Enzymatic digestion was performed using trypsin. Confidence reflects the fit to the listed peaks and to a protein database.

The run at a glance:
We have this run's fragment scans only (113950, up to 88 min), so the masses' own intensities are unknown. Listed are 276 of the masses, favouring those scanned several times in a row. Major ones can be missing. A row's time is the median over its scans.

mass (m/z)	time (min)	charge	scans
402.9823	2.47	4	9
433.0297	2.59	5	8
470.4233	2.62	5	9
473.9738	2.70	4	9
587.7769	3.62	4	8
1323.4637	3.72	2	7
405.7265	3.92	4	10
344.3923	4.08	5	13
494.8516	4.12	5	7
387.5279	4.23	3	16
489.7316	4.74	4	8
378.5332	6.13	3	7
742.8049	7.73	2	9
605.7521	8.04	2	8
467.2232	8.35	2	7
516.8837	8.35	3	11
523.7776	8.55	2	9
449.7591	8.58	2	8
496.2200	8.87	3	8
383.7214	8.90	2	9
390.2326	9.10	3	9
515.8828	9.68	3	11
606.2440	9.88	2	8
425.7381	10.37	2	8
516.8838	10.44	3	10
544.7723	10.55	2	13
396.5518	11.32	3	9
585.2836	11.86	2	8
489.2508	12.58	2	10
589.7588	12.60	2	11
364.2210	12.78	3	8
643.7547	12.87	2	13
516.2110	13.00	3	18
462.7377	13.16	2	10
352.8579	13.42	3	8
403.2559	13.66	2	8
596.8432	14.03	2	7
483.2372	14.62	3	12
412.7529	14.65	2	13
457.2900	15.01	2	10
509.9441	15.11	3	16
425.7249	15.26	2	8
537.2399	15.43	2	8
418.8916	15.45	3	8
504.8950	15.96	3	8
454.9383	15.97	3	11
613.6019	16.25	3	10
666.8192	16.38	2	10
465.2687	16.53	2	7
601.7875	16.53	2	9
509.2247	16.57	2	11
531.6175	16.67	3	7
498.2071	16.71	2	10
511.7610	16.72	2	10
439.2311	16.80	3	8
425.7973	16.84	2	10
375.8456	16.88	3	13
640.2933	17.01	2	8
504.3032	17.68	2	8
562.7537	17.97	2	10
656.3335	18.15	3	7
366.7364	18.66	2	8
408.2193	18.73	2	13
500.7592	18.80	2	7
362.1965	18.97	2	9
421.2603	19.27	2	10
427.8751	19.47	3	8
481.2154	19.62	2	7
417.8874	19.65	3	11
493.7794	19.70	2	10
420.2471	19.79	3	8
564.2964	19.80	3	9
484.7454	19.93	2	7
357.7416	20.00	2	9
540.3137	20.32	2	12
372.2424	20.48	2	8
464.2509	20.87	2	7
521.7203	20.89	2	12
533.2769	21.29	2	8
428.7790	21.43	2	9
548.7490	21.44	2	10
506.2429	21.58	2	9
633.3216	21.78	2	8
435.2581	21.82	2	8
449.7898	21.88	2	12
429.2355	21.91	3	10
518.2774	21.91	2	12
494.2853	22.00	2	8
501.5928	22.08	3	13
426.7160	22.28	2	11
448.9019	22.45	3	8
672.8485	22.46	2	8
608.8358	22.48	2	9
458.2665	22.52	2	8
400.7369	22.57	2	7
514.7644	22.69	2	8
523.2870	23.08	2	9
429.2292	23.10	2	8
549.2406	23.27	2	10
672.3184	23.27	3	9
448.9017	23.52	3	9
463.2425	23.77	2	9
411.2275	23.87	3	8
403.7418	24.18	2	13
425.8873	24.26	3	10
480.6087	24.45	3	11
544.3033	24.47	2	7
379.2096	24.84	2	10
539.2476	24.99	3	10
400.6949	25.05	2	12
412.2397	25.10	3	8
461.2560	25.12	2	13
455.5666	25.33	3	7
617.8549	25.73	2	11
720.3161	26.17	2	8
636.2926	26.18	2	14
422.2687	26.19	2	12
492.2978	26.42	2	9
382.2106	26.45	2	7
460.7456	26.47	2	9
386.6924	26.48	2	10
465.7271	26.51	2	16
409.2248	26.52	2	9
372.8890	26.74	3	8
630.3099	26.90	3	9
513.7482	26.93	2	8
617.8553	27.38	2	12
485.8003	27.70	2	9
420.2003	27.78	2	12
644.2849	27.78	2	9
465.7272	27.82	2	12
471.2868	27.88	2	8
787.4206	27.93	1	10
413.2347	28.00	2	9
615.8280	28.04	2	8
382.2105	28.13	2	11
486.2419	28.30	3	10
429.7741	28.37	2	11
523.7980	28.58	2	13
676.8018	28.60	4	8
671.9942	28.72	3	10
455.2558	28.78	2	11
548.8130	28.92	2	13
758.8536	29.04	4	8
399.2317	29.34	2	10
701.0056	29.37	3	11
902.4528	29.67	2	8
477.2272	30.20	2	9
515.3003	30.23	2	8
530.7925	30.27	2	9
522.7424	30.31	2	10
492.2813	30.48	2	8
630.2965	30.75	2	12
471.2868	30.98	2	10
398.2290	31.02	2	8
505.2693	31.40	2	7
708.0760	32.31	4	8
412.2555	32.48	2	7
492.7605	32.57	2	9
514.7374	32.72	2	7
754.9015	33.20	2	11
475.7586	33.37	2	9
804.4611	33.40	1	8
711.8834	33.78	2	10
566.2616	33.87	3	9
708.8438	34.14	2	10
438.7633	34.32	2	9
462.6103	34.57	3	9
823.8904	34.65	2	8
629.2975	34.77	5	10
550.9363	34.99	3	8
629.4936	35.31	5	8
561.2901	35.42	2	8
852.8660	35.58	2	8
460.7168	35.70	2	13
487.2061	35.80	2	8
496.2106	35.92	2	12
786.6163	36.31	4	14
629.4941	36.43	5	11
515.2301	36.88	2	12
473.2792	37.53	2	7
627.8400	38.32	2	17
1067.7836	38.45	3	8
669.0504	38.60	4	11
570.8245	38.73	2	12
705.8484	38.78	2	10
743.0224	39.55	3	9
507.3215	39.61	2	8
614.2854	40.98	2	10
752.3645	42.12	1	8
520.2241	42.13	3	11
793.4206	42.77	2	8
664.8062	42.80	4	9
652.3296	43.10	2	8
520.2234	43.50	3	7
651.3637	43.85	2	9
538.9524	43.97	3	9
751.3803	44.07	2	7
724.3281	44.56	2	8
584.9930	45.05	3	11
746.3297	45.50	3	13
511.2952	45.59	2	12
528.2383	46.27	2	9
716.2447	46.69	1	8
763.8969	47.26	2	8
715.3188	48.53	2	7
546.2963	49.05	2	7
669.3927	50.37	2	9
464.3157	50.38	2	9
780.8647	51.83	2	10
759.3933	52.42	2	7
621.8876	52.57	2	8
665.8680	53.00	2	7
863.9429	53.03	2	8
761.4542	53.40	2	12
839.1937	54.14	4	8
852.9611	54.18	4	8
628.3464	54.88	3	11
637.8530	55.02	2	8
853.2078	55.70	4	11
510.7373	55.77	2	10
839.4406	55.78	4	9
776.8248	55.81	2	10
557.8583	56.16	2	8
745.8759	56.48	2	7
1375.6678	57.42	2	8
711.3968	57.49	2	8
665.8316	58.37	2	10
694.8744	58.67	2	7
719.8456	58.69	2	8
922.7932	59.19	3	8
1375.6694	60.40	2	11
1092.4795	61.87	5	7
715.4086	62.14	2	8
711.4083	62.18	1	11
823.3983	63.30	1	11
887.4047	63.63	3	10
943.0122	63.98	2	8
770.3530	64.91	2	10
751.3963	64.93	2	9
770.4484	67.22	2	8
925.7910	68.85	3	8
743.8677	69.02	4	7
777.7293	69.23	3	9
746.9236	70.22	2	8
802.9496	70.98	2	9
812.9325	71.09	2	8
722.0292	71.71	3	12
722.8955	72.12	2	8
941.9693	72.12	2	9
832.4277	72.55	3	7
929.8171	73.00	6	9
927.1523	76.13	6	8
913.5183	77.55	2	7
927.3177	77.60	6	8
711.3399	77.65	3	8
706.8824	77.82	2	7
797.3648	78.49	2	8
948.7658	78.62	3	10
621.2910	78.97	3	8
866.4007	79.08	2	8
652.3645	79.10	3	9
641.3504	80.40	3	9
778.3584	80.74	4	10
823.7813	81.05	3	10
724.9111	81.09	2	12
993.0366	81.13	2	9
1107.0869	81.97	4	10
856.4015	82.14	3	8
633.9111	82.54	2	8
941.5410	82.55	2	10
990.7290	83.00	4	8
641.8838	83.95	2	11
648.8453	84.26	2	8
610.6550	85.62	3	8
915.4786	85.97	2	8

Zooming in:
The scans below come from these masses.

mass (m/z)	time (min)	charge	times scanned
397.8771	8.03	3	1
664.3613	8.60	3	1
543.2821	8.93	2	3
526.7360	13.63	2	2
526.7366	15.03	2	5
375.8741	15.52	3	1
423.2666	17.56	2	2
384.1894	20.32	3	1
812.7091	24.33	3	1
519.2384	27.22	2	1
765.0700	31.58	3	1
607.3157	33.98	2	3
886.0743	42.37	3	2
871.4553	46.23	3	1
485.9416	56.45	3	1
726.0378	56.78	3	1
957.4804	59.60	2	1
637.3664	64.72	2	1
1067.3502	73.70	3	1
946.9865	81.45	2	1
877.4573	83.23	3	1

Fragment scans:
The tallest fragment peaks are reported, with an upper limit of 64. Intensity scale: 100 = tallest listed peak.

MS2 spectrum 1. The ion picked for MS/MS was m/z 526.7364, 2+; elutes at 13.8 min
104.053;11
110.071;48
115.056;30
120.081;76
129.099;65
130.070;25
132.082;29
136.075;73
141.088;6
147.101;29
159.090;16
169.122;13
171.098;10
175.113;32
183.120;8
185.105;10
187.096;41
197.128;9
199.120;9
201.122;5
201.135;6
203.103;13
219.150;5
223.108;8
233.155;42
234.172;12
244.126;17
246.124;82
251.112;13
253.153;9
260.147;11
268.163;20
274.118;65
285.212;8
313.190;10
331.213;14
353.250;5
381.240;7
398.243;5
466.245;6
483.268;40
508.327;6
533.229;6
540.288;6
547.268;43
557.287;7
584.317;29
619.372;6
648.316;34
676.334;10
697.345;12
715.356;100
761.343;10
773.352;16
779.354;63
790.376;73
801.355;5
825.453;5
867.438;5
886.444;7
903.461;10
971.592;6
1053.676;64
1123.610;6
Assigned peaks:
547.268 → y5+
648.316 → y6+
779.354 → y7+
274.118 → b2+
483.268 → y5-CH4SO+
584.317 → y6-CH4SO+
715.356 → y7-CH4SO+
761.343 → y7-H2O+
246.124 → a2+
104.053 → immonium M
159.090 → immonium W
Best candidate: SWMTPM[+15.9949]GAR
Assignment confidence: highly likely

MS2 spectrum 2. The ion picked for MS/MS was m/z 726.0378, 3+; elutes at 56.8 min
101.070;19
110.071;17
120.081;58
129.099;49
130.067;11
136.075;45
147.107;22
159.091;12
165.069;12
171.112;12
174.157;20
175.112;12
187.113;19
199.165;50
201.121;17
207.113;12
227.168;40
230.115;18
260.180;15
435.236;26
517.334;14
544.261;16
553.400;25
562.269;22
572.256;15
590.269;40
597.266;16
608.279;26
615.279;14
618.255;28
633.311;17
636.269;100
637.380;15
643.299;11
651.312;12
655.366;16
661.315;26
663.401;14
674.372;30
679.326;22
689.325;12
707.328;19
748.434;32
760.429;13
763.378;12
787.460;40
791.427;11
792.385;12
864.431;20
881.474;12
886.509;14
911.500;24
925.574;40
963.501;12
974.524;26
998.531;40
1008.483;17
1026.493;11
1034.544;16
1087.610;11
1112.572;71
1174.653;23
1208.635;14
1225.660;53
Assigned peaks:
763.378 → y7+
864.431 → y8+
963.501 → y9+
1034.544 → y10+
792.385 → b7+
1026.493 → b9+
1008.483 → b9-H2O+
101.070 → immonium Q
110.071 → immonium H
120.081 → immonium F
Best candidate: NLHPMAQFSIAVTALESESK as its M+3 isotope
Assignment confidence: more likely than not

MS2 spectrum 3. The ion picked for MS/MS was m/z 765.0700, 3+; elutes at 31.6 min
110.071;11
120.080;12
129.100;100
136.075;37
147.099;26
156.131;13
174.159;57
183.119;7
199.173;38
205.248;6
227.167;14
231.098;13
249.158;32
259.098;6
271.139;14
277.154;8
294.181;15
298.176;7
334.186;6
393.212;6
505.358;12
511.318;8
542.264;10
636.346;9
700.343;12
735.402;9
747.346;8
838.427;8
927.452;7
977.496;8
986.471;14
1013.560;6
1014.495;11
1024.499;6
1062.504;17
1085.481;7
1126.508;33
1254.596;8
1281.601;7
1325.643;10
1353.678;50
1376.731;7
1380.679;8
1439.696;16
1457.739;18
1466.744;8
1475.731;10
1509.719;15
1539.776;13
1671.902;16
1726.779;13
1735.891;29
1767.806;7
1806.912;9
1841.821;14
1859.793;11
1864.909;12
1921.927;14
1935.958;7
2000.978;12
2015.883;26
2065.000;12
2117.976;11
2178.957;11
Assigned peaks:
1126.508 → y9+
1254.596 → y10+
1325.643 → y11+
1539.776 → y13+
1735.891 → y15+
1806.912 → y16+
1935.958 → y17+
2065.000 → y18+
1062.504 → y9-CH4SO+
1024.499 → y18-NH3++
120.080 → immonium F
Best candidate: IIEEAPVTIAKPQTFTEM[+15.9949]EK as its M+2 isotope
Assignment confidence: more likely than not
Lower-ranked matches: IIEEAPVTIAKP[+15.9949]QTFTEMEK as its M+2 isotope (less likely)

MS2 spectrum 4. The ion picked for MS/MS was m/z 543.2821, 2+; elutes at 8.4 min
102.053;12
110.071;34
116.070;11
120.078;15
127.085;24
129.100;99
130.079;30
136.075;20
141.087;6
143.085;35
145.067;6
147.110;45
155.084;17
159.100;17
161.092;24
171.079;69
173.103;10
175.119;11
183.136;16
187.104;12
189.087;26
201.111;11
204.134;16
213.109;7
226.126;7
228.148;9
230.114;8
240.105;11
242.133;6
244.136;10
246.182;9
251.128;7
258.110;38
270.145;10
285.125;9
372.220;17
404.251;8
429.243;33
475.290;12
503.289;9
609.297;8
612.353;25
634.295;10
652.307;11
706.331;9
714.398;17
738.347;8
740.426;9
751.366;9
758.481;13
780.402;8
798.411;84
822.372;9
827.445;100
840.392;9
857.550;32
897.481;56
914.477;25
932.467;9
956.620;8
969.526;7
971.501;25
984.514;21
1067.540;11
Assigned peaks:
147.110 → y1+
246.182 → y2+
404.251 → y4+
475.290 → y5+
612.353 → y6+
798.411 → y8+
897.481 → y9+
984.514 → y10+
189.087 → b2+
840.392 → b9+
780.402 → y8-H2O+
171.079 → b2-H2O+
270.145 → b3-H2O+
822.372 → b9-H2O+
161.092 → a2+
230.114 → internal-AGT
110.071 → immonium H
Best candidate: TSVGEHAGTVK
Assignment confidence: almost certain

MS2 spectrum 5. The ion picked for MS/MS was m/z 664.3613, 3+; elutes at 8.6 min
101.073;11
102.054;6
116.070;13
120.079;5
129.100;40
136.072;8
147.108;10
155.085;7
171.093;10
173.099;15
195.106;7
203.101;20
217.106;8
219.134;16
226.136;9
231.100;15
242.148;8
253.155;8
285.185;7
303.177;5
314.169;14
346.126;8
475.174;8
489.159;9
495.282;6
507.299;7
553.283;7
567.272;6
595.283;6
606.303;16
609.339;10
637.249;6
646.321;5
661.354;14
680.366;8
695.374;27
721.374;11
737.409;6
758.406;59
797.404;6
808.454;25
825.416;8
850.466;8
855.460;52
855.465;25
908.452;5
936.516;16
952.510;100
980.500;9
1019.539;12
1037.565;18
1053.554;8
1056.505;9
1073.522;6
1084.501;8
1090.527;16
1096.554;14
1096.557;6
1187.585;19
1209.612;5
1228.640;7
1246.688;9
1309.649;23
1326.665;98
Assigned peaks:
661.354 → y6+
758.406 → y7+
855.460 → y8+
952.510 → y9+
1053.554 → y10+
695.374 → b7+
808.454 → b8+
936.516 → b9+
1037.565 → b10+
116.070 → y2-NH3++
102.054 → immonium E
Best candidate: KPPTAAELQTPPPPQSTTK as its M+2 isotope
Assignment confidence: highly likely

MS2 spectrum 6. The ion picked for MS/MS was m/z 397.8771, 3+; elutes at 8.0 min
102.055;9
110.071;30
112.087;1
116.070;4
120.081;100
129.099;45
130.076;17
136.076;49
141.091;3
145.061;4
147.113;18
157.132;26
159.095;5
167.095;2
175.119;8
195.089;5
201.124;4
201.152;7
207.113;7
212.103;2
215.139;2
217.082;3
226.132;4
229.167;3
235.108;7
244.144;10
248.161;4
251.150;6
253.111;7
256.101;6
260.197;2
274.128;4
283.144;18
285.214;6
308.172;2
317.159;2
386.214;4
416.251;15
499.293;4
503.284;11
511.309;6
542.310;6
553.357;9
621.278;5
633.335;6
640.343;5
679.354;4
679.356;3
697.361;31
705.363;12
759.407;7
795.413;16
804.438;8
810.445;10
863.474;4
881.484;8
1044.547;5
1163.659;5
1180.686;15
Assigned peaks:
147.113 → y1+
248.161 → y2+
416.251 → y4+
503.284 → y5+
640.343 → y6+
697.361 → y7+
810.445 → y8+
881.484 → y9+
1044.547 → y10+
116.070 → y2-NH3++
679.354 → y7-H2O+
863.474 → y9-H2O+
283.144 → a2+
195.089 → internal-GH
207.113 → internal-YA-CO
235.108 → internal-YA
308.172 → internal-IGH
110.071 → immonium H
120.081 → immonium F
136.076 → immonium Y
Best candidate: FYAIGHSPATK
Assignment confidence: almost certain

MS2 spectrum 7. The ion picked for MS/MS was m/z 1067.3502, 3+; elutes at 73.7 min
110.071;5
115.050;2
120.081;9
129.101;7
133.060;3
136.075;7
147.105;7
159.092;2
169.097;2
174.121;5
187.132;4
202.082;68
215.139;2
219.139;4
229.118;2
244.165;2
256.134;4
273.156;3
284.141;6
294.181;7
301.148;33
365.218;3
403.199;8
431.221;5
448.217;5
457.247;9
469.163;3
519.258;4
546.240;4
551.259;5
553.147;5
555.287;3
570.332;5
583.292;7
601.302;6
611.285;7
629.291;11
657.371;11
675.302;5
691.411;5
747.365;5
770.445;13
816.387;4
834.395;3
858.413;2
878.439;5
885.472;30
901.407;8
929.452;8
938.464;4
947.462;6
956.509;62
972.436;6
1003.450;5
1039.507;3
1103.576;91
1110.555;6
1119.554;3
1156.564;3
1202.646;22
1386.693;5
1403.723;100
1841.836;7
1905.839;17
Assigned peaks: none made
Best candidate: unidentified

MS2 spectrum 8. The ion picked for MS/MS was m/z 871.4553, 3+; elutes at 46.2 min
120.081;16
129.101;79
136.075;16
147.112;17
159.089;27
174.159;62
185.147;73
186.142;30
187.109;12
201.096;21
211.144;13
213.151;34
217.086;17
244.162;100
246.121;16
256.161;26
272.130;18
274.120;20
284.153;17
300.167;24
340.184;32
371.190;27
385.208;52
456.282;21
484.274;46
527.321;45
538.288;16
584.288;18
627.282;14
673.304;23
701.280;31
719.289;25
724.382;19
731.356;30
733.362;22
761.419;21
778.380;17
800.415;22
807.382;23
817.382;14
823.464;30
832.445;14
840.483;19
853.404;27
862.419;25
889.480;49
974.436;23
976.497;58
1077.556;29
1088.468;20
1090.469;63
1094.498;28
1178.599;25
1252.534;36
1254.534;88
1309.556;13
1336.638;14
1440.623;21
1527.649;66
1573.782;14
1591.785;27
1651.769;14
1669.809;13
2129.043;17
Assigned peaks:
147.112 → y1+
244.162 → y2+
527.321 → y5+
761.419 → y7+
832.445 → y8+
889.480 → y9+
976.497 → y10+
1077.556 → y11+
1178.599 → y12+
1591.785 → y17+
2129.043 → y22+
256.161 → b3+
385.208 → b4+
484.274 → b5+
823.464 → b8+
129.101 → y1-H2O+
1573.782 → y17-H2O+
456.282 → a5+
340.184 → internal-PLE
371.190 → internal-AAEV
538.288 → internal-PLEPT
120.081 → immonium F
Best candidate: LAAEVPLEPTPSASATTSGASFPSVPK
Assignment confidence: almost certain

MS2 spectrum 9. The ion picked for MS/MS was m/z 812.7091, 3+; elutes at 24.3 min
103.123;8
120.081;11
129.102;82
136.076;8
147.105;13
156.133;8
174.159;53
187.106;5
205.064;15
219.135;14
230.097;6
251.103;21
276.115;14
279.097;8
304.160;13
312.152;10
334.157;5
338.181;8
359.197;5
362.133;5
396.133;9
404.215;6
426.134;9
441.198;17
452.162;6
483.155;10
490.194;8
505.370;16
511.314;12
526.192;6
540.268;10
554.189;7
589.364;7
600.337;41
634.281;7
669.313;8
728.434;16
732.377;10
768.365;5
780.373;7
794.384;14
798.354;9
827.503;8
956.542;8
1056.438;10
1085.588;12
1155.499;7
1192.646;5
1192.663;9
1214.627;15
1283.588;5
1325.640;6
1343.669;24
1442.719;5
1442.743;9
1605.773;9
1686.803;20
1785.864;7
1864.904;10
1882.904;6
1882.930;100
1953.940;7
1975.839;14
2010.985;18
Assigned peaks:
404.215 → y3+
600.337 → y5+
728.434 → y6+
827.503 → y7+
956.542 → y8+
1085.588 → y9+
1214.627 → y10+
1343.669 → y11+
1442.743 → y12+
1686.803 → y14+
1785.864 → y15+
1882.930 → y16+
2010.985 → y18+
279.097 → b2+
426.134 → b3+
483.155 → b4+
554.189 → b5+
129.102 → y1-H2O+
1864.904 → y16-H2O+
362.133 → b3-CH4SO+
490.194 → b5-CH4SO+
251.103 → a2+
205.064 → internal-M[+15.9949]G
441.198 → internal-PVDE
540.268 → internal-PVDEV
669.313 → internal-PVDEVE
136.076 → immonium Y
Best candidate: DYM[+15.9949]GAPVDEVEEEEVKPVQEK
Assignment confidence: almost certain

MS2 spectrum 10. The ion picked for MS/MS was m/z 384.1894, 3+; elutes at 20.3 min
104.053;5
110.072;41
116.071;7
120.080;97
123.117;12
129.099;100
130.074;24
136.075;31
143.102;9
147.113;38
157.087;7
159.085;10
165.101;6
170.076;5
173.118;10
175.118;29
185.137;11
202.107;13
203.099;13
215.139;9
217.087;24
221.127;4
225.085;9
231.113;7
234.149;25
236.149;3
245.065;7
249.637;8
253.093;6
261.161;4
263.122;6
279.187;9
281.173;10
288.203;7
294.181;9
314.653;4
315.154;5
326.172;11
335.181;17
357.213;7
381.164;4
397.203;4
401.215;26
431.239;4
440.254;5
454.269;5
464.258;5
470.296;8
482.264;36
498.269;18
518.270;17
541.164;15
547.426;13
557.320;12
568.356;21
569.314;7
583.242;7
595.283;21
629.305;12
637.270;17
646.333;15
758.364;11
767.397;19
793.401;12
Assigned peaks:
147.113 → y1+
294.181 → y2+
431.239 → y3+
518.270 → y4+
646.333 → y5+
793.401 → y6+
397.203 → y6++
629.305 → y5-NH3+
315.154 → y5-NH3++
110.072 → immonium H
120.080 → immonium F
Best candidate: DELFQSHFK
Assignment confidence: almost certain

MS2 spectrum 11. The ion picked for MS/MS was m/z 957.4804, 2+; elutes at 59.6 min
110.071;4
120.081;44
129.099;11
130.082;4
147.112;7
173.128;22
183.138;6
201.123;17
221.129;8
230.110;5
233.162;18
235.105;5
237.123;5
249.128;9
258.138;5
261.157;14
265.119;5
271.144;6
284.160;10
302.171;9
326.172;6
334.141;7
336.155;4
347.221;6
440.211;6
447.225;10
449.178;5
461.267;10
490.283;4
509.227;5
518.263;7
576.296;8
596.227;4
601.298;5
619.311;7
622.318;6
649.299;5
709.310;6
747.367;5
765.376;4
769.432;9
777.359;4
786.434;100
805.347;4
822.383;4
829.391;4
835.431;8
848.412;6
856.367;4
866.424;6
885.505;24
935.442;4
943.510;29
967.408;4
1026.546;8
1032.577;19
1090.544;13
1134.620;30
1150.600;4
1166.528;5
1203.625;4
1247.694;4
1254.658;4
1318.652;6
Assigned peaks:
147.112 → y1+
490.283 → y4+
943.510 → y8+
1090.544 → y9+
1203.625 → y10+
1318.652 → y11+
261.157 → b2+
447.225 → b4+
709.310 → b6+
1026.546 → y9-CH4SO+
1254.658 → y11-CH4SO+
233.162 → a2+
334.141 → internal-FAD
120.081 → immonium F
Best candidate: IFADFDIM[+15.9949]PENLTIEK as its M+2 isotope
Assignment confidence: almost certain

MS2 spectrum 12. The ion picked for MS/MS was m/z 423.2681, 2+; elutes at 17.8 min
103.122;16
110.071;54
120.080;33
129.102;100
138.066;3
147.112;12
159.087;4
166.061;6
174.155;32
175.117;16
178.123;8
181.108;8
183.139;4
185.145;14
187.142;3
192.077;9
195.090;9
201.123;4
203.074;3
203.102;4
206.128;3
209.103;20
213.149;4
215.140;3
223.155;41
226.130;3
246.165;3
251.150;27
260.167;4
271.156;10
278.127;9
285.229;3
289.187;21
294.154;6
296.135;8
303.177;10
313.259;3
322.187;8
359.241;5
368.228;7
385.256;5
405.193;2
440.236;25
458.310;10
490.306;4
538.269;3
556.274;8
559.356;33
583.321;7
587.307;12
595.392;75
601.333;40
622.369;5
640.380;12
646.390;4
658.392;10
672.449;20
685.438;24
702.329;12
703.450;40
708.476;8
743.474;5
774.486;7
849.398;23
Assigned peaks:
175.117 → y1+
359.241 → y3+
458.310 → y4+
559.356 → y5+
672.449 → y6+
743.474 → y7+
Best candidate: TAITVLAR as its M+1 isotope
Assignment confidence: highly likely

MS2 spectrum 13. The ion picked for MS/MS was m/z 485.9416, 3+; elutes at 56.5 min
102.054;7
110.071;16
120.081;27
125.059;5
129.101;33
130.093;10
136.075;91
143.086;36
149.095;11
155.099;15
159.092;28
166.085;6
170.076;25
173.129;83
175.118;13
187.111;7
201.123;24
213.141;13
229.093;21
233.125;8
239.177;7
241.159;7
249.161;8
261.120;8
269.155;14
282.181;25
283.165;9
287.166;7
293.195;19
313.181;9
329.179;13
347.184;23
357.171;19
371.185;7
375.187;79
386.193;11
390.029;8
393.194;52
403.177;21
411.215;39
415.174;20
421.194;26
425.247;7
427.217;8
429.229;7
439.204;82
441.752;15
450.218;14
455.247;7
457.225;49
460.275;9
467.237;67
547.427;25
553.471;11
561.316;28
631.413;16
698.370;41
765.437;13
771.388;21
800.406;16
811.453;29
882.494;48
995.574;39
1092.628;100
Assigned peaks:
175.118 → y1+
561.316 → y4+
698.370 → y5+
811.453 → y6+
882.494 → y7+
441.752 → y7++
995.574 → y8+
1092.628 → y9+
201.123 → b2+
173.129 → a2+
282.181 → internal-PLA
110.071 → immonium H
136.075 → immonium Y
159.092 → immonium W
Best candidate: SLYPLALHWLSR
Assignment confidence: almost certain

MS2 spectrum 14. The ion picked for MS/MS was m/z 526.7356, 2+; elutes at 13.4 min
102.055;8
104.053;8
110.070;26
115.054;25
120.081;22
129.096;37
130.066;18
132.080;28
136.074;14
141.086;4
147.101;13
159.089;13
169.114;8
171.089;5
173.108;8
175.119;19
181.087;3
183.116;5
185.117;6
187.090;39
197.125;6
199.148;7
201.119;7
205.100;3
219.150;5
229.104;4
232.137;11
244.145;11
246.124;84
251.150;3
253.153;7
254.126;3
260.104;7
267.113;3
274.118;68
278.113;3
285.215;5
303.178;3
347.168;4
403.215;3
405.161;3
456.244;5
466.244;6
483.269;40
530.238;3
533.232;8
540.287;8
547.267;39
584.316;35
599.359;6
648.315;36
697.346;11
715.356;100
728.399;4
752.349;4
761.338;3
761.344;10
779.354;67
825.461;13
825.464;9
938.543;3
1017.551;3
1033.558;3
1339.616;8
The same precursor as scan 1 and at about the same time. Shared peaks include scan 1's b2+, y5+, y6+ and y7+.
Assigned peaks:
175.119 → y1+
303.178 → y3+
547.267 → y5+
648.315 → y6+
779.354 → y7+
274.118 → b2+
405.161 → b3+
483.269 → y5-CH4SO+
530.238 → y5-NH3+
584.316 → y6-CH4SO+
715.356 → y7-CH4SO+
761.344 → y7-H2O+
246.124 → a2+
104.053 → immonium M
159.089 → immonium W
Best candidate: SWMTPM[+15.9949]GAR
Assignment confidence: almost certain

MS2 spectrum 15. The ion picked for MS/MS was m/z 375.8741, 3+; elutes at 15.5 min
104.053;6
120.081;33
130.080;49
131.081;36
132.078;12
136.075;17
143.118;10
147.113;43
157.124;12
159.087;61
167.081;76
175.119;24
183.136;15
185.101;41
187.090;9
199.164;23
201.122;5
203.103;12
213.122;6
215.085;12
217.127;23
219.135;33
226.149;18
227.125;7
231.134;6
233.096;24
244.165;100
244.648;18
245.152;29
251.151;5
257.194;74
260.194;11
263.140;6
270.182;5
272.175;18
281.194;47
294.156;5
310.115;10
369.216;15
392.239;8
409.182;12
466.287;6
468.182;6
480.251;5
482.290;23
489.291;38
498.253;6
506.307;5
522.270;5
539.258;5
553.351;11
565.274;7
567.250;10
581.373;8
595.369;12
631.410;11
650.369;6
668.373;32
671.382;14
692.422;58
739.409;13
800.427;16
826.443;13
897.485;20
Assigned peaks:
147.113 → y1+
260.194 → y2+
553.351 → y5+
668.373 → y6+
739.409 → y7+
826.443 → y8+
650.369 → y6-H2O+
498.253 → y9-NH3++
272.175 → a2+
Best candidate: LWSADGHVLK
Assignment confidence: highly likely

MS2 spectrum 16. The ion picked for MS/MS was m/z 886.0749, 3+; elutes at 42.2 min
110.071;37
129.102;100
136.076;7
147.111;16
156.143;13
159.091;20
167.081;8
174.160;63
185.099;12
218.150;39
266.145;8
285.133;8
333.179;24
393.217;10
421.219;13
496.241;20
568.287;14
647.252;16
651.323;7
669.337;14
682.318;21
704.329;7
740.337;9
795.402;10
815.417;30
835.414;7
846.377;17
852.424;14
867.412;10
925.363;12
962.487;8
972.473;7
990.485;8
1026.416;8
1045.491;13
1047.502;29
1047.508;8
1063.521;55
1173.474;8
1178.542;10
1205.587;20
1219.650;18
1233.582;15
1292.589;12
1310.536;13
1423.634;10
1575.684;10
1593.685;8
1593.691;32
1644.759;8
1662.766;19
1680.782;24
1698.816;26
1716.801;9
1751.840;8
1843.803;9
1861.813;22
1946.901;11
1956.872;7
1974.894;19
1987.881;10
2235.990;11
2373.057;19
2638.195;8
Assigned peaks:
147.111 → y1+
218.150 → y2+
333.179 → y3+
496.241 → y4+
682.318 → y5+
795.402 → y6+
852.424 → y7+
1063.521 → y9+
1178.542 → y10+
1292.589 → y11+
1423.634 → y12+
1987.881 → y17+
2235.990 → y19+
2373.057 → y20+
421.219 → b4+
568.287 → b5+
669.337 → b6+
990.485 → b9+
1047.502 → b10+
1233.582 → b11+
1593.691 → b14+
1861.813 → b17+
1974.894 → b18+
129.102 → y1-H2O+
167.081 → b2-H2O+
651.323 → b6-H2O+
835.414 → b8-H2O+
972.473 → b9-H2O+
1575.684 → b14-H2O+
1843.803 → b17-H2O+
1956.872 → b18-H2O+
962.487 → a9+
1205.587 → a11+
1946.901 → a18+
285.133 → internal-HF
110.071 → immonium H
136.076 → immonium Y
159.091 → immonium W
Best candidate: PSVHFTPSHGWMNDPNGLWYDAK
Assignment confidence: almost certain

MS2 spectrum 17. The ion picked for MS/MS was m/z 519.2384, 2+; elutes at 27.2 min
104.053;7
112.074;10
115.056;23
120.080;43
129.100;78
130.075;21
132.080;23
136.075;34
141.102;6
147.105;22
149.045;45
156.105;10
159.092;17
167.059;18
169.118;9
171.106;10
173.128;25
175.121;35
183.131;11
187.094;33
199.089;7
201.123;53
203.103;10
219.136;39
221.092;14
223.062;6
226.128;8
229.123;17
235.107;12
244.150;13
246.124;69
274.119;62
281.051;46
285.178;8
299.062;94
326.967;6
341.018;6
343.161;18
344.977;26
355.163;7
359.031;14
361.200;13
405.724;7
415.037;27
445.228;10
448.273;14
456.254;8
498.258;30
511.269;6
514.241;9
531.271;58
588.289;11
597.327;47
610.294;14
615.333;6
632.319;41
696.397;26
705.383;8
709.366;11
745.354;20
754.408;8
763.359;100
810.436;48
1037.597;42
Assigned peaks:
175.121 → y1+
531.271 → y5+
632.319 → y6+
763.359 → y7+
274.119 → b2+
514.241 → y5-NH3+
745.354 → y7-H2O+
246.124 → a2+
104.053 → immonium M
159.092 → immonium W
Best candidate: SWMTPMGAR as its M+1 isotope
Assignment confidence: almost certain

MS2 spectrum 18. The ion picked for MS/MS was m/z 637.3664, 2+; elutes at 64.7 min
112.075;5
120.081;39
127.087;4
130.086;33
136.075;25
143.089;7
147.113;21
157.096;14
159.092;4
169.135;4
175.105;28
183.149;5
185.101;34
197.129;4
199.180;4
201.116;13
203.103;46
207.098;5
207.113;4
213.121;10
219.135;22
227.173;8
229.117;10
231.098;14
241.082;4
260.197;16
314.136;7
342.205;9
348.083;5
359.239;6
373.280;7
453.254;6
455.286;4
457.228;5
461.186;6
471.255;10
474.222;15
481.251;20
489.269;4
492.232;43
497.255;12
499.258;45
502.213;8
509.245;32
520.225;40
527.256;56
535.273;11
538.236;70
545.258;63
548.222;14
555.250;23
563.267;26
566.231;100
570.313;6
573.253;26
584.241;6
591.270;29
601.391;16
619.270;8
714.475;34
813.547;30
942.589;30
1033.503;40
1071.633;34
Assigned peaks:
147.113 → y1+
260.197 → y2+
373.280 → y3+
601.391 → y5+
714.475 → y6+
813.547 → y7+
942.589 → y8+
1071.633 → y9+
203.103 → b2+
461.186 → b4+
130.086 → y1-NH3+
314.136 → b3-H2O+
175.105 → a2+
342.205 → internal-EVL
455.286 → internal-LDLI
457.228 → internal-EVLD
Best candidate: TTEEVLDLILK
Assignment confidence: almost certain

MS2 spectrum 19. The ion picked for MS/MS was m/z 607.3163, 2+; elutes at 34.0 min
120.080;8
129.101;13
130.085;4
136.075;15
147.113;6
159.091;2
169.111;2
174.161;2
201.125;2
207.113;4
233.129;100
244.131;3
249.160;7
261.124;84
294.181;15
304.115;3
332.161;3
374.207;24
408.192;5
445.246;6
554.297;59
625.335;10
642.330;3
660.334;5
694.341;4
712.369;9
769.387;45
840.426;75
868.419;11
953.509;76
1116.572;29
Assigned peaks:
147.113 → y1+
294.181 → y2+
554.297 → y4+
625.335 → y5+
712.369 → y6+
769.387 → y7+
840.426 → y8+
953.509 → y9+
1116.572 → y10+
261.124 → b2+
374.207 → b3+
445.246 → b4+
660.334 → b7+
129.101 → y1-H2O+
130.085 → y1-NH3+
642.330 → b7-H2O+
233.129 → a2+
332.161 → internal-APY
408.192 → internal-PYF
120.080 → immonium F
136.075 → immonium Y
Best candidate: PYLAGSAPYFK
Assignment confidence: almost certain

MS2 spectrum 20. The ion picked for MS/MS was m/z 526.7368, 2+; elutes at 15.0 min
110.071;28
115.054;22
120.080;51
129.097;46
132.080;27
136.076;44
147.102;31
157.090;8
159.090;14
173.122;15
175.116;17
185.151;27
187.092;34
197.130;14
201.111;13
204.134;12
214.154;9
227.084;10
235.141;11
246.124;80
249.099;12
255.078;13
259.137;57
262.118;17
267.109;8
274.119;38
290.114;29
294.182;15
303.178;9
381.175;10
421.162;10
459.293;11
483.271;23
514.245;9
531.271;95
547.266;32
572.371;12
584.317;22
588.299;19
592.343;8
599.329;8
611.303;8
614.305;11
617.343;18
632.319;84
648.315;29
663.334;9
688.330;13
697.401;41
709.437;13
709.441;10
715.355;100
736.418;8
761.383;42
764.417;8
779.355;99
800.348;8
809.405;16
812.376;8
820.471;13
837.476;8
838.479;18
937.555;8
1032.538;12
Same precursor as scan 14, but 2 min later. A modification may sit on another residue here, which would move the fragments between the two sites. Shared peaks include scan 14's b2+, y3+ and y7+.
Assigned peaks:
303.178 → y3+
531.271 → y5+
632.319 → y6+
779.355 → y7+
274.119 → b2+
514.245 → y5-NH3+
614.305 → y6-H2O+
715.355 → y7-CH4SO+
381.175 → y7-H2O++
246.124 → a2+
159.090 → immonium W
Best candidate: SWM[+15.9949]TPMGAR
Assignment confidence: almost certain

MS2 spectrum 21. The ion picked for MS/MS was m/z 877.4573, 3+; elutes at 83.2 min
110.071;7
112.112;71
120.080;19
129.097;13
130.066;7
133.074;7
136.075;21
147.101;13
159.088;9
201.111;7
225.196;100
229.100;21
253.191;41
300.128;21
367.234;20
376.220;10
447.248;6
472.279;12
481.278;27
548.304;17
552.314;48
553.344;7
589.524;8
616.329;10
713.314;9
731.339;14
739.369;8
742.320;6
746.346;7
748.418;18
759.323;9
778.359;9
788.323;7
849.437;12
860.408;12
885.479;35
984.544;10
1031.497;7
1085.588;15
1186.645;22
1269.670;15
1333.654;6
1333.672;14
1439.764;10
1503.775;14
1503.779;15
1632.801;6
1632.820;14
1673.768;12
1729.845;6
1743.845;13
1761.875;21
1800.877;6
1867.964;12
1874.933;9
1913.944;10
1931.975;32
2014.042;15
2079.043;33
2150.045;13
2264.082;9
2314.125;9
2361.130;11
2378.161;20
Assigned peaks:
376.220 → y3+
447.248 → y4+
548.304 → y5+
748.418 → y7+
885.479 → y8+
984.544 → y9+
1085.588 → y10+
1186.645 → y11+
1333.672 → y12+
1503.779 → y14+
1632.820 → y15+
1761.875 → y16+
1874.933 → y17+
1931.975 → y18+
2079.043 → y19+
2150.045 → y20+
2378.161 → y22+
253.191 → b2+
367.234 → b3+
481.278 → b4+
552.314 → b5+
1269.670 → y12-CH4SO+
1743.845 → y16-H2O+
1867.964 → y18-CH4SO+
1913.944 → y18-H2O+
1031.497 → y19-NH3++
2361.130 → y22-NH3+
739.369 → b7-NH3+
112.112 → a1+
225.196 → a2+
300.128 → internal-NNA
110.071 → immonium H
120.080 → immonium F
Best candidate: [+26.0157]-IINNAFGIEEGLM[+15.9949]TTVHSITATQK
Assignment confidence: highly likely

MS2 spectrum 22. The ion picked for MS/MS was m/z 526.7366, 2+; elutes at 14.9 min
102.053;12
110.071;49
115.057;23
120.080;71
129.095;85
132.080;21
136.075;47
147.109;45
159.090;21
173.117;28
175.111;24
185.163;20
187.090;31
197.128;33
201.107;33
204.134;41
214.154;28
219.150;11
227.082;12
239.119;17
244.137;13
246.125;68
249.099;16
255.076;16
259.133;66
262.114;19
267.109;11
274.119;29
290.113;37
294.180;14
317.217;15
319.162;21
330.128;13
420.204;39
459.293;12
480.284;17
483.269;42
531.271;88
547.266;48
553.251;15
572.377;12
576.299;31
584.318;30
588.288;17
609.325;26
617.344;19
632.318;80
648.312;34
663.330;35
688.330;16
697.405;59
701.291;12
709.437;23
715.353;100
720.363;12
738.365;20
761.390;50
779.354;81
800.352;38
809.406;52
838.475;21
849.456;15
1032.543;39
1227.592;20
The same precursor as scan 20 and at about the same time. The peaks in common include that scan's b2+, y5+, y6+ and y7+.
Assigned peaks:
531.271 → y5+
632.318 → y6+
779.354 → y7+
274.119 → b2+
715.353 → y7-CH4SO+
246.125 → a2+
159.090 → immonium W
Best candidate: SWM[+15.9949]TPMGAR
Assignment confidence: about even
Lower-ranked matches: SWMTPM[+15.9949]GAR (less likely)
Probably co-isolated: VFTHEADLSGVTGDK (3+, m/z 525.93): y3+ 319.162, y6+ 576.299, y7+ 663.330, b7+ 800.352

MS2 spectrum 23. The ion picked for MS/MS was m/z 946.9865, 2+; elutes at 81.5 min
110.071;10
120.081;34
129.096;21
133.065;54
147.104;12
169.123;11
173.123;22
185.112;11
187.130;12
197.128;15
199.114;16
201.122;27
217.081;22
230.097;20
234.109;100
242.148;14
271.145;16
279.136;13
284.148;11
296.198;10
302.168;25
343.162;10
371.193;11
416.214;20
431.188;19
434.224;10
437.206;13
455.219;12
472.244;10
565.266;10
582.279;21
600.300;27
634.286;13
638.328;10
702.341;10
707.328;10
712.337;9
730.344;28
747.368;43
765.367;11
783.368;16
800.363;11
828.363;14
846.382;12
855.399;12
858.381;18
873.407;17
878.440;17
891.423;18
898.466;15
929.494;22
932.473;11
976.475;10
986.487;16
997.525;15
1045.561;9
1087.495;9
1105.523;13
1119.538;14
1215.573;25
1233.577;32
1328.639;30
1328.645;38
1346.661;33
Assigned peaks:
234.109 → y2+
434.224 → y4+
242.148 → b2+
371.193 → b3+
472.244 → b4+
600.300 → b5+
747.368 → b6+
891.423 → b8+
1119.538 → b10+
1233.577 → b11+
1346.661 → b12+
217.081 → y2-NH3+
416.214 → y4-H2O+
455.219 → b4-NH3+
730.344 → b6-NH3+
873.407 → b8-H2O+
986.487 → b9-H2O+
1215.573 → b11-H2O+
1328.645 → b12-H2O+
201.122 → internal-SL
343.162 → internal-LDN
120.081 → immonium F
Best candidate: QIETQFGSLDNLISLTN
Assignment confidence: almost certain

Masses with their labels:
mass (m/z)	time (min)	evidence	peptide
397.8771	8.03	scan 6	FYAIGHSPATK
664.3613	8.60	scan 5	KPPTAAELQTPPPPQSTTK as its M+2 isotope
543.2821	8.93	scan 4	TSVGEHAGTVK
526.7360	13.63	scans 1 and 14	SWMTPM[+15.9949]GAR
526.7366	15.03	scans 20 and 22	SWM[+15.9949]TPMGAR
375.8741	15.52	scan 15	LWSADGHVLK
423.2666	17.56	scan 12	TAITVLAR as its M+1 isotope
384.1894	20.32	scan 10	DELFQSHFK
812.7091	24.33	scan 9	DYM[+15.9949]GAPVDEVEEEEVKPVQEK
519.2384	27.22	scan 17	SWMTPMGAR as its M+1 isotope
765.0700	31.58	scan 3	IIEEAPVTIAKPQTFTEM[+15.9949]EK as its M+2 isotope (uncertain)
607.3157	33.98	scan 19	PYLAGSAPYFK
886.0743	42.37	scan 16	PSVHFTPSHGWMNDPNGLWYDAK
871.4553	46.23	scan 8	LAAEVPLEPTPSASATTSGASFPSVPK
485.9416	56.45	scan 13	SLYPLALHWLSR
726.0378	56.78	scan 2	NLHPMAQFSIAVTALESESK as its M+3 isotope (uncertain)
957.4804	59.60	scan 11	IFADFDIM[+15.9949]PENLTIEK as its M+2 isotope
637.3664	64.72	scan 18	TTEEVLDLILK
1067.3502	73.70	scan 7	unknown
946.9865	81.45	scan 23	QIETQFGSLDNLISLTN
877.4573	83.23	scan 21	[+26.0157]-IINNAFGIEEGLM[+15.9949]TTVHSITATQK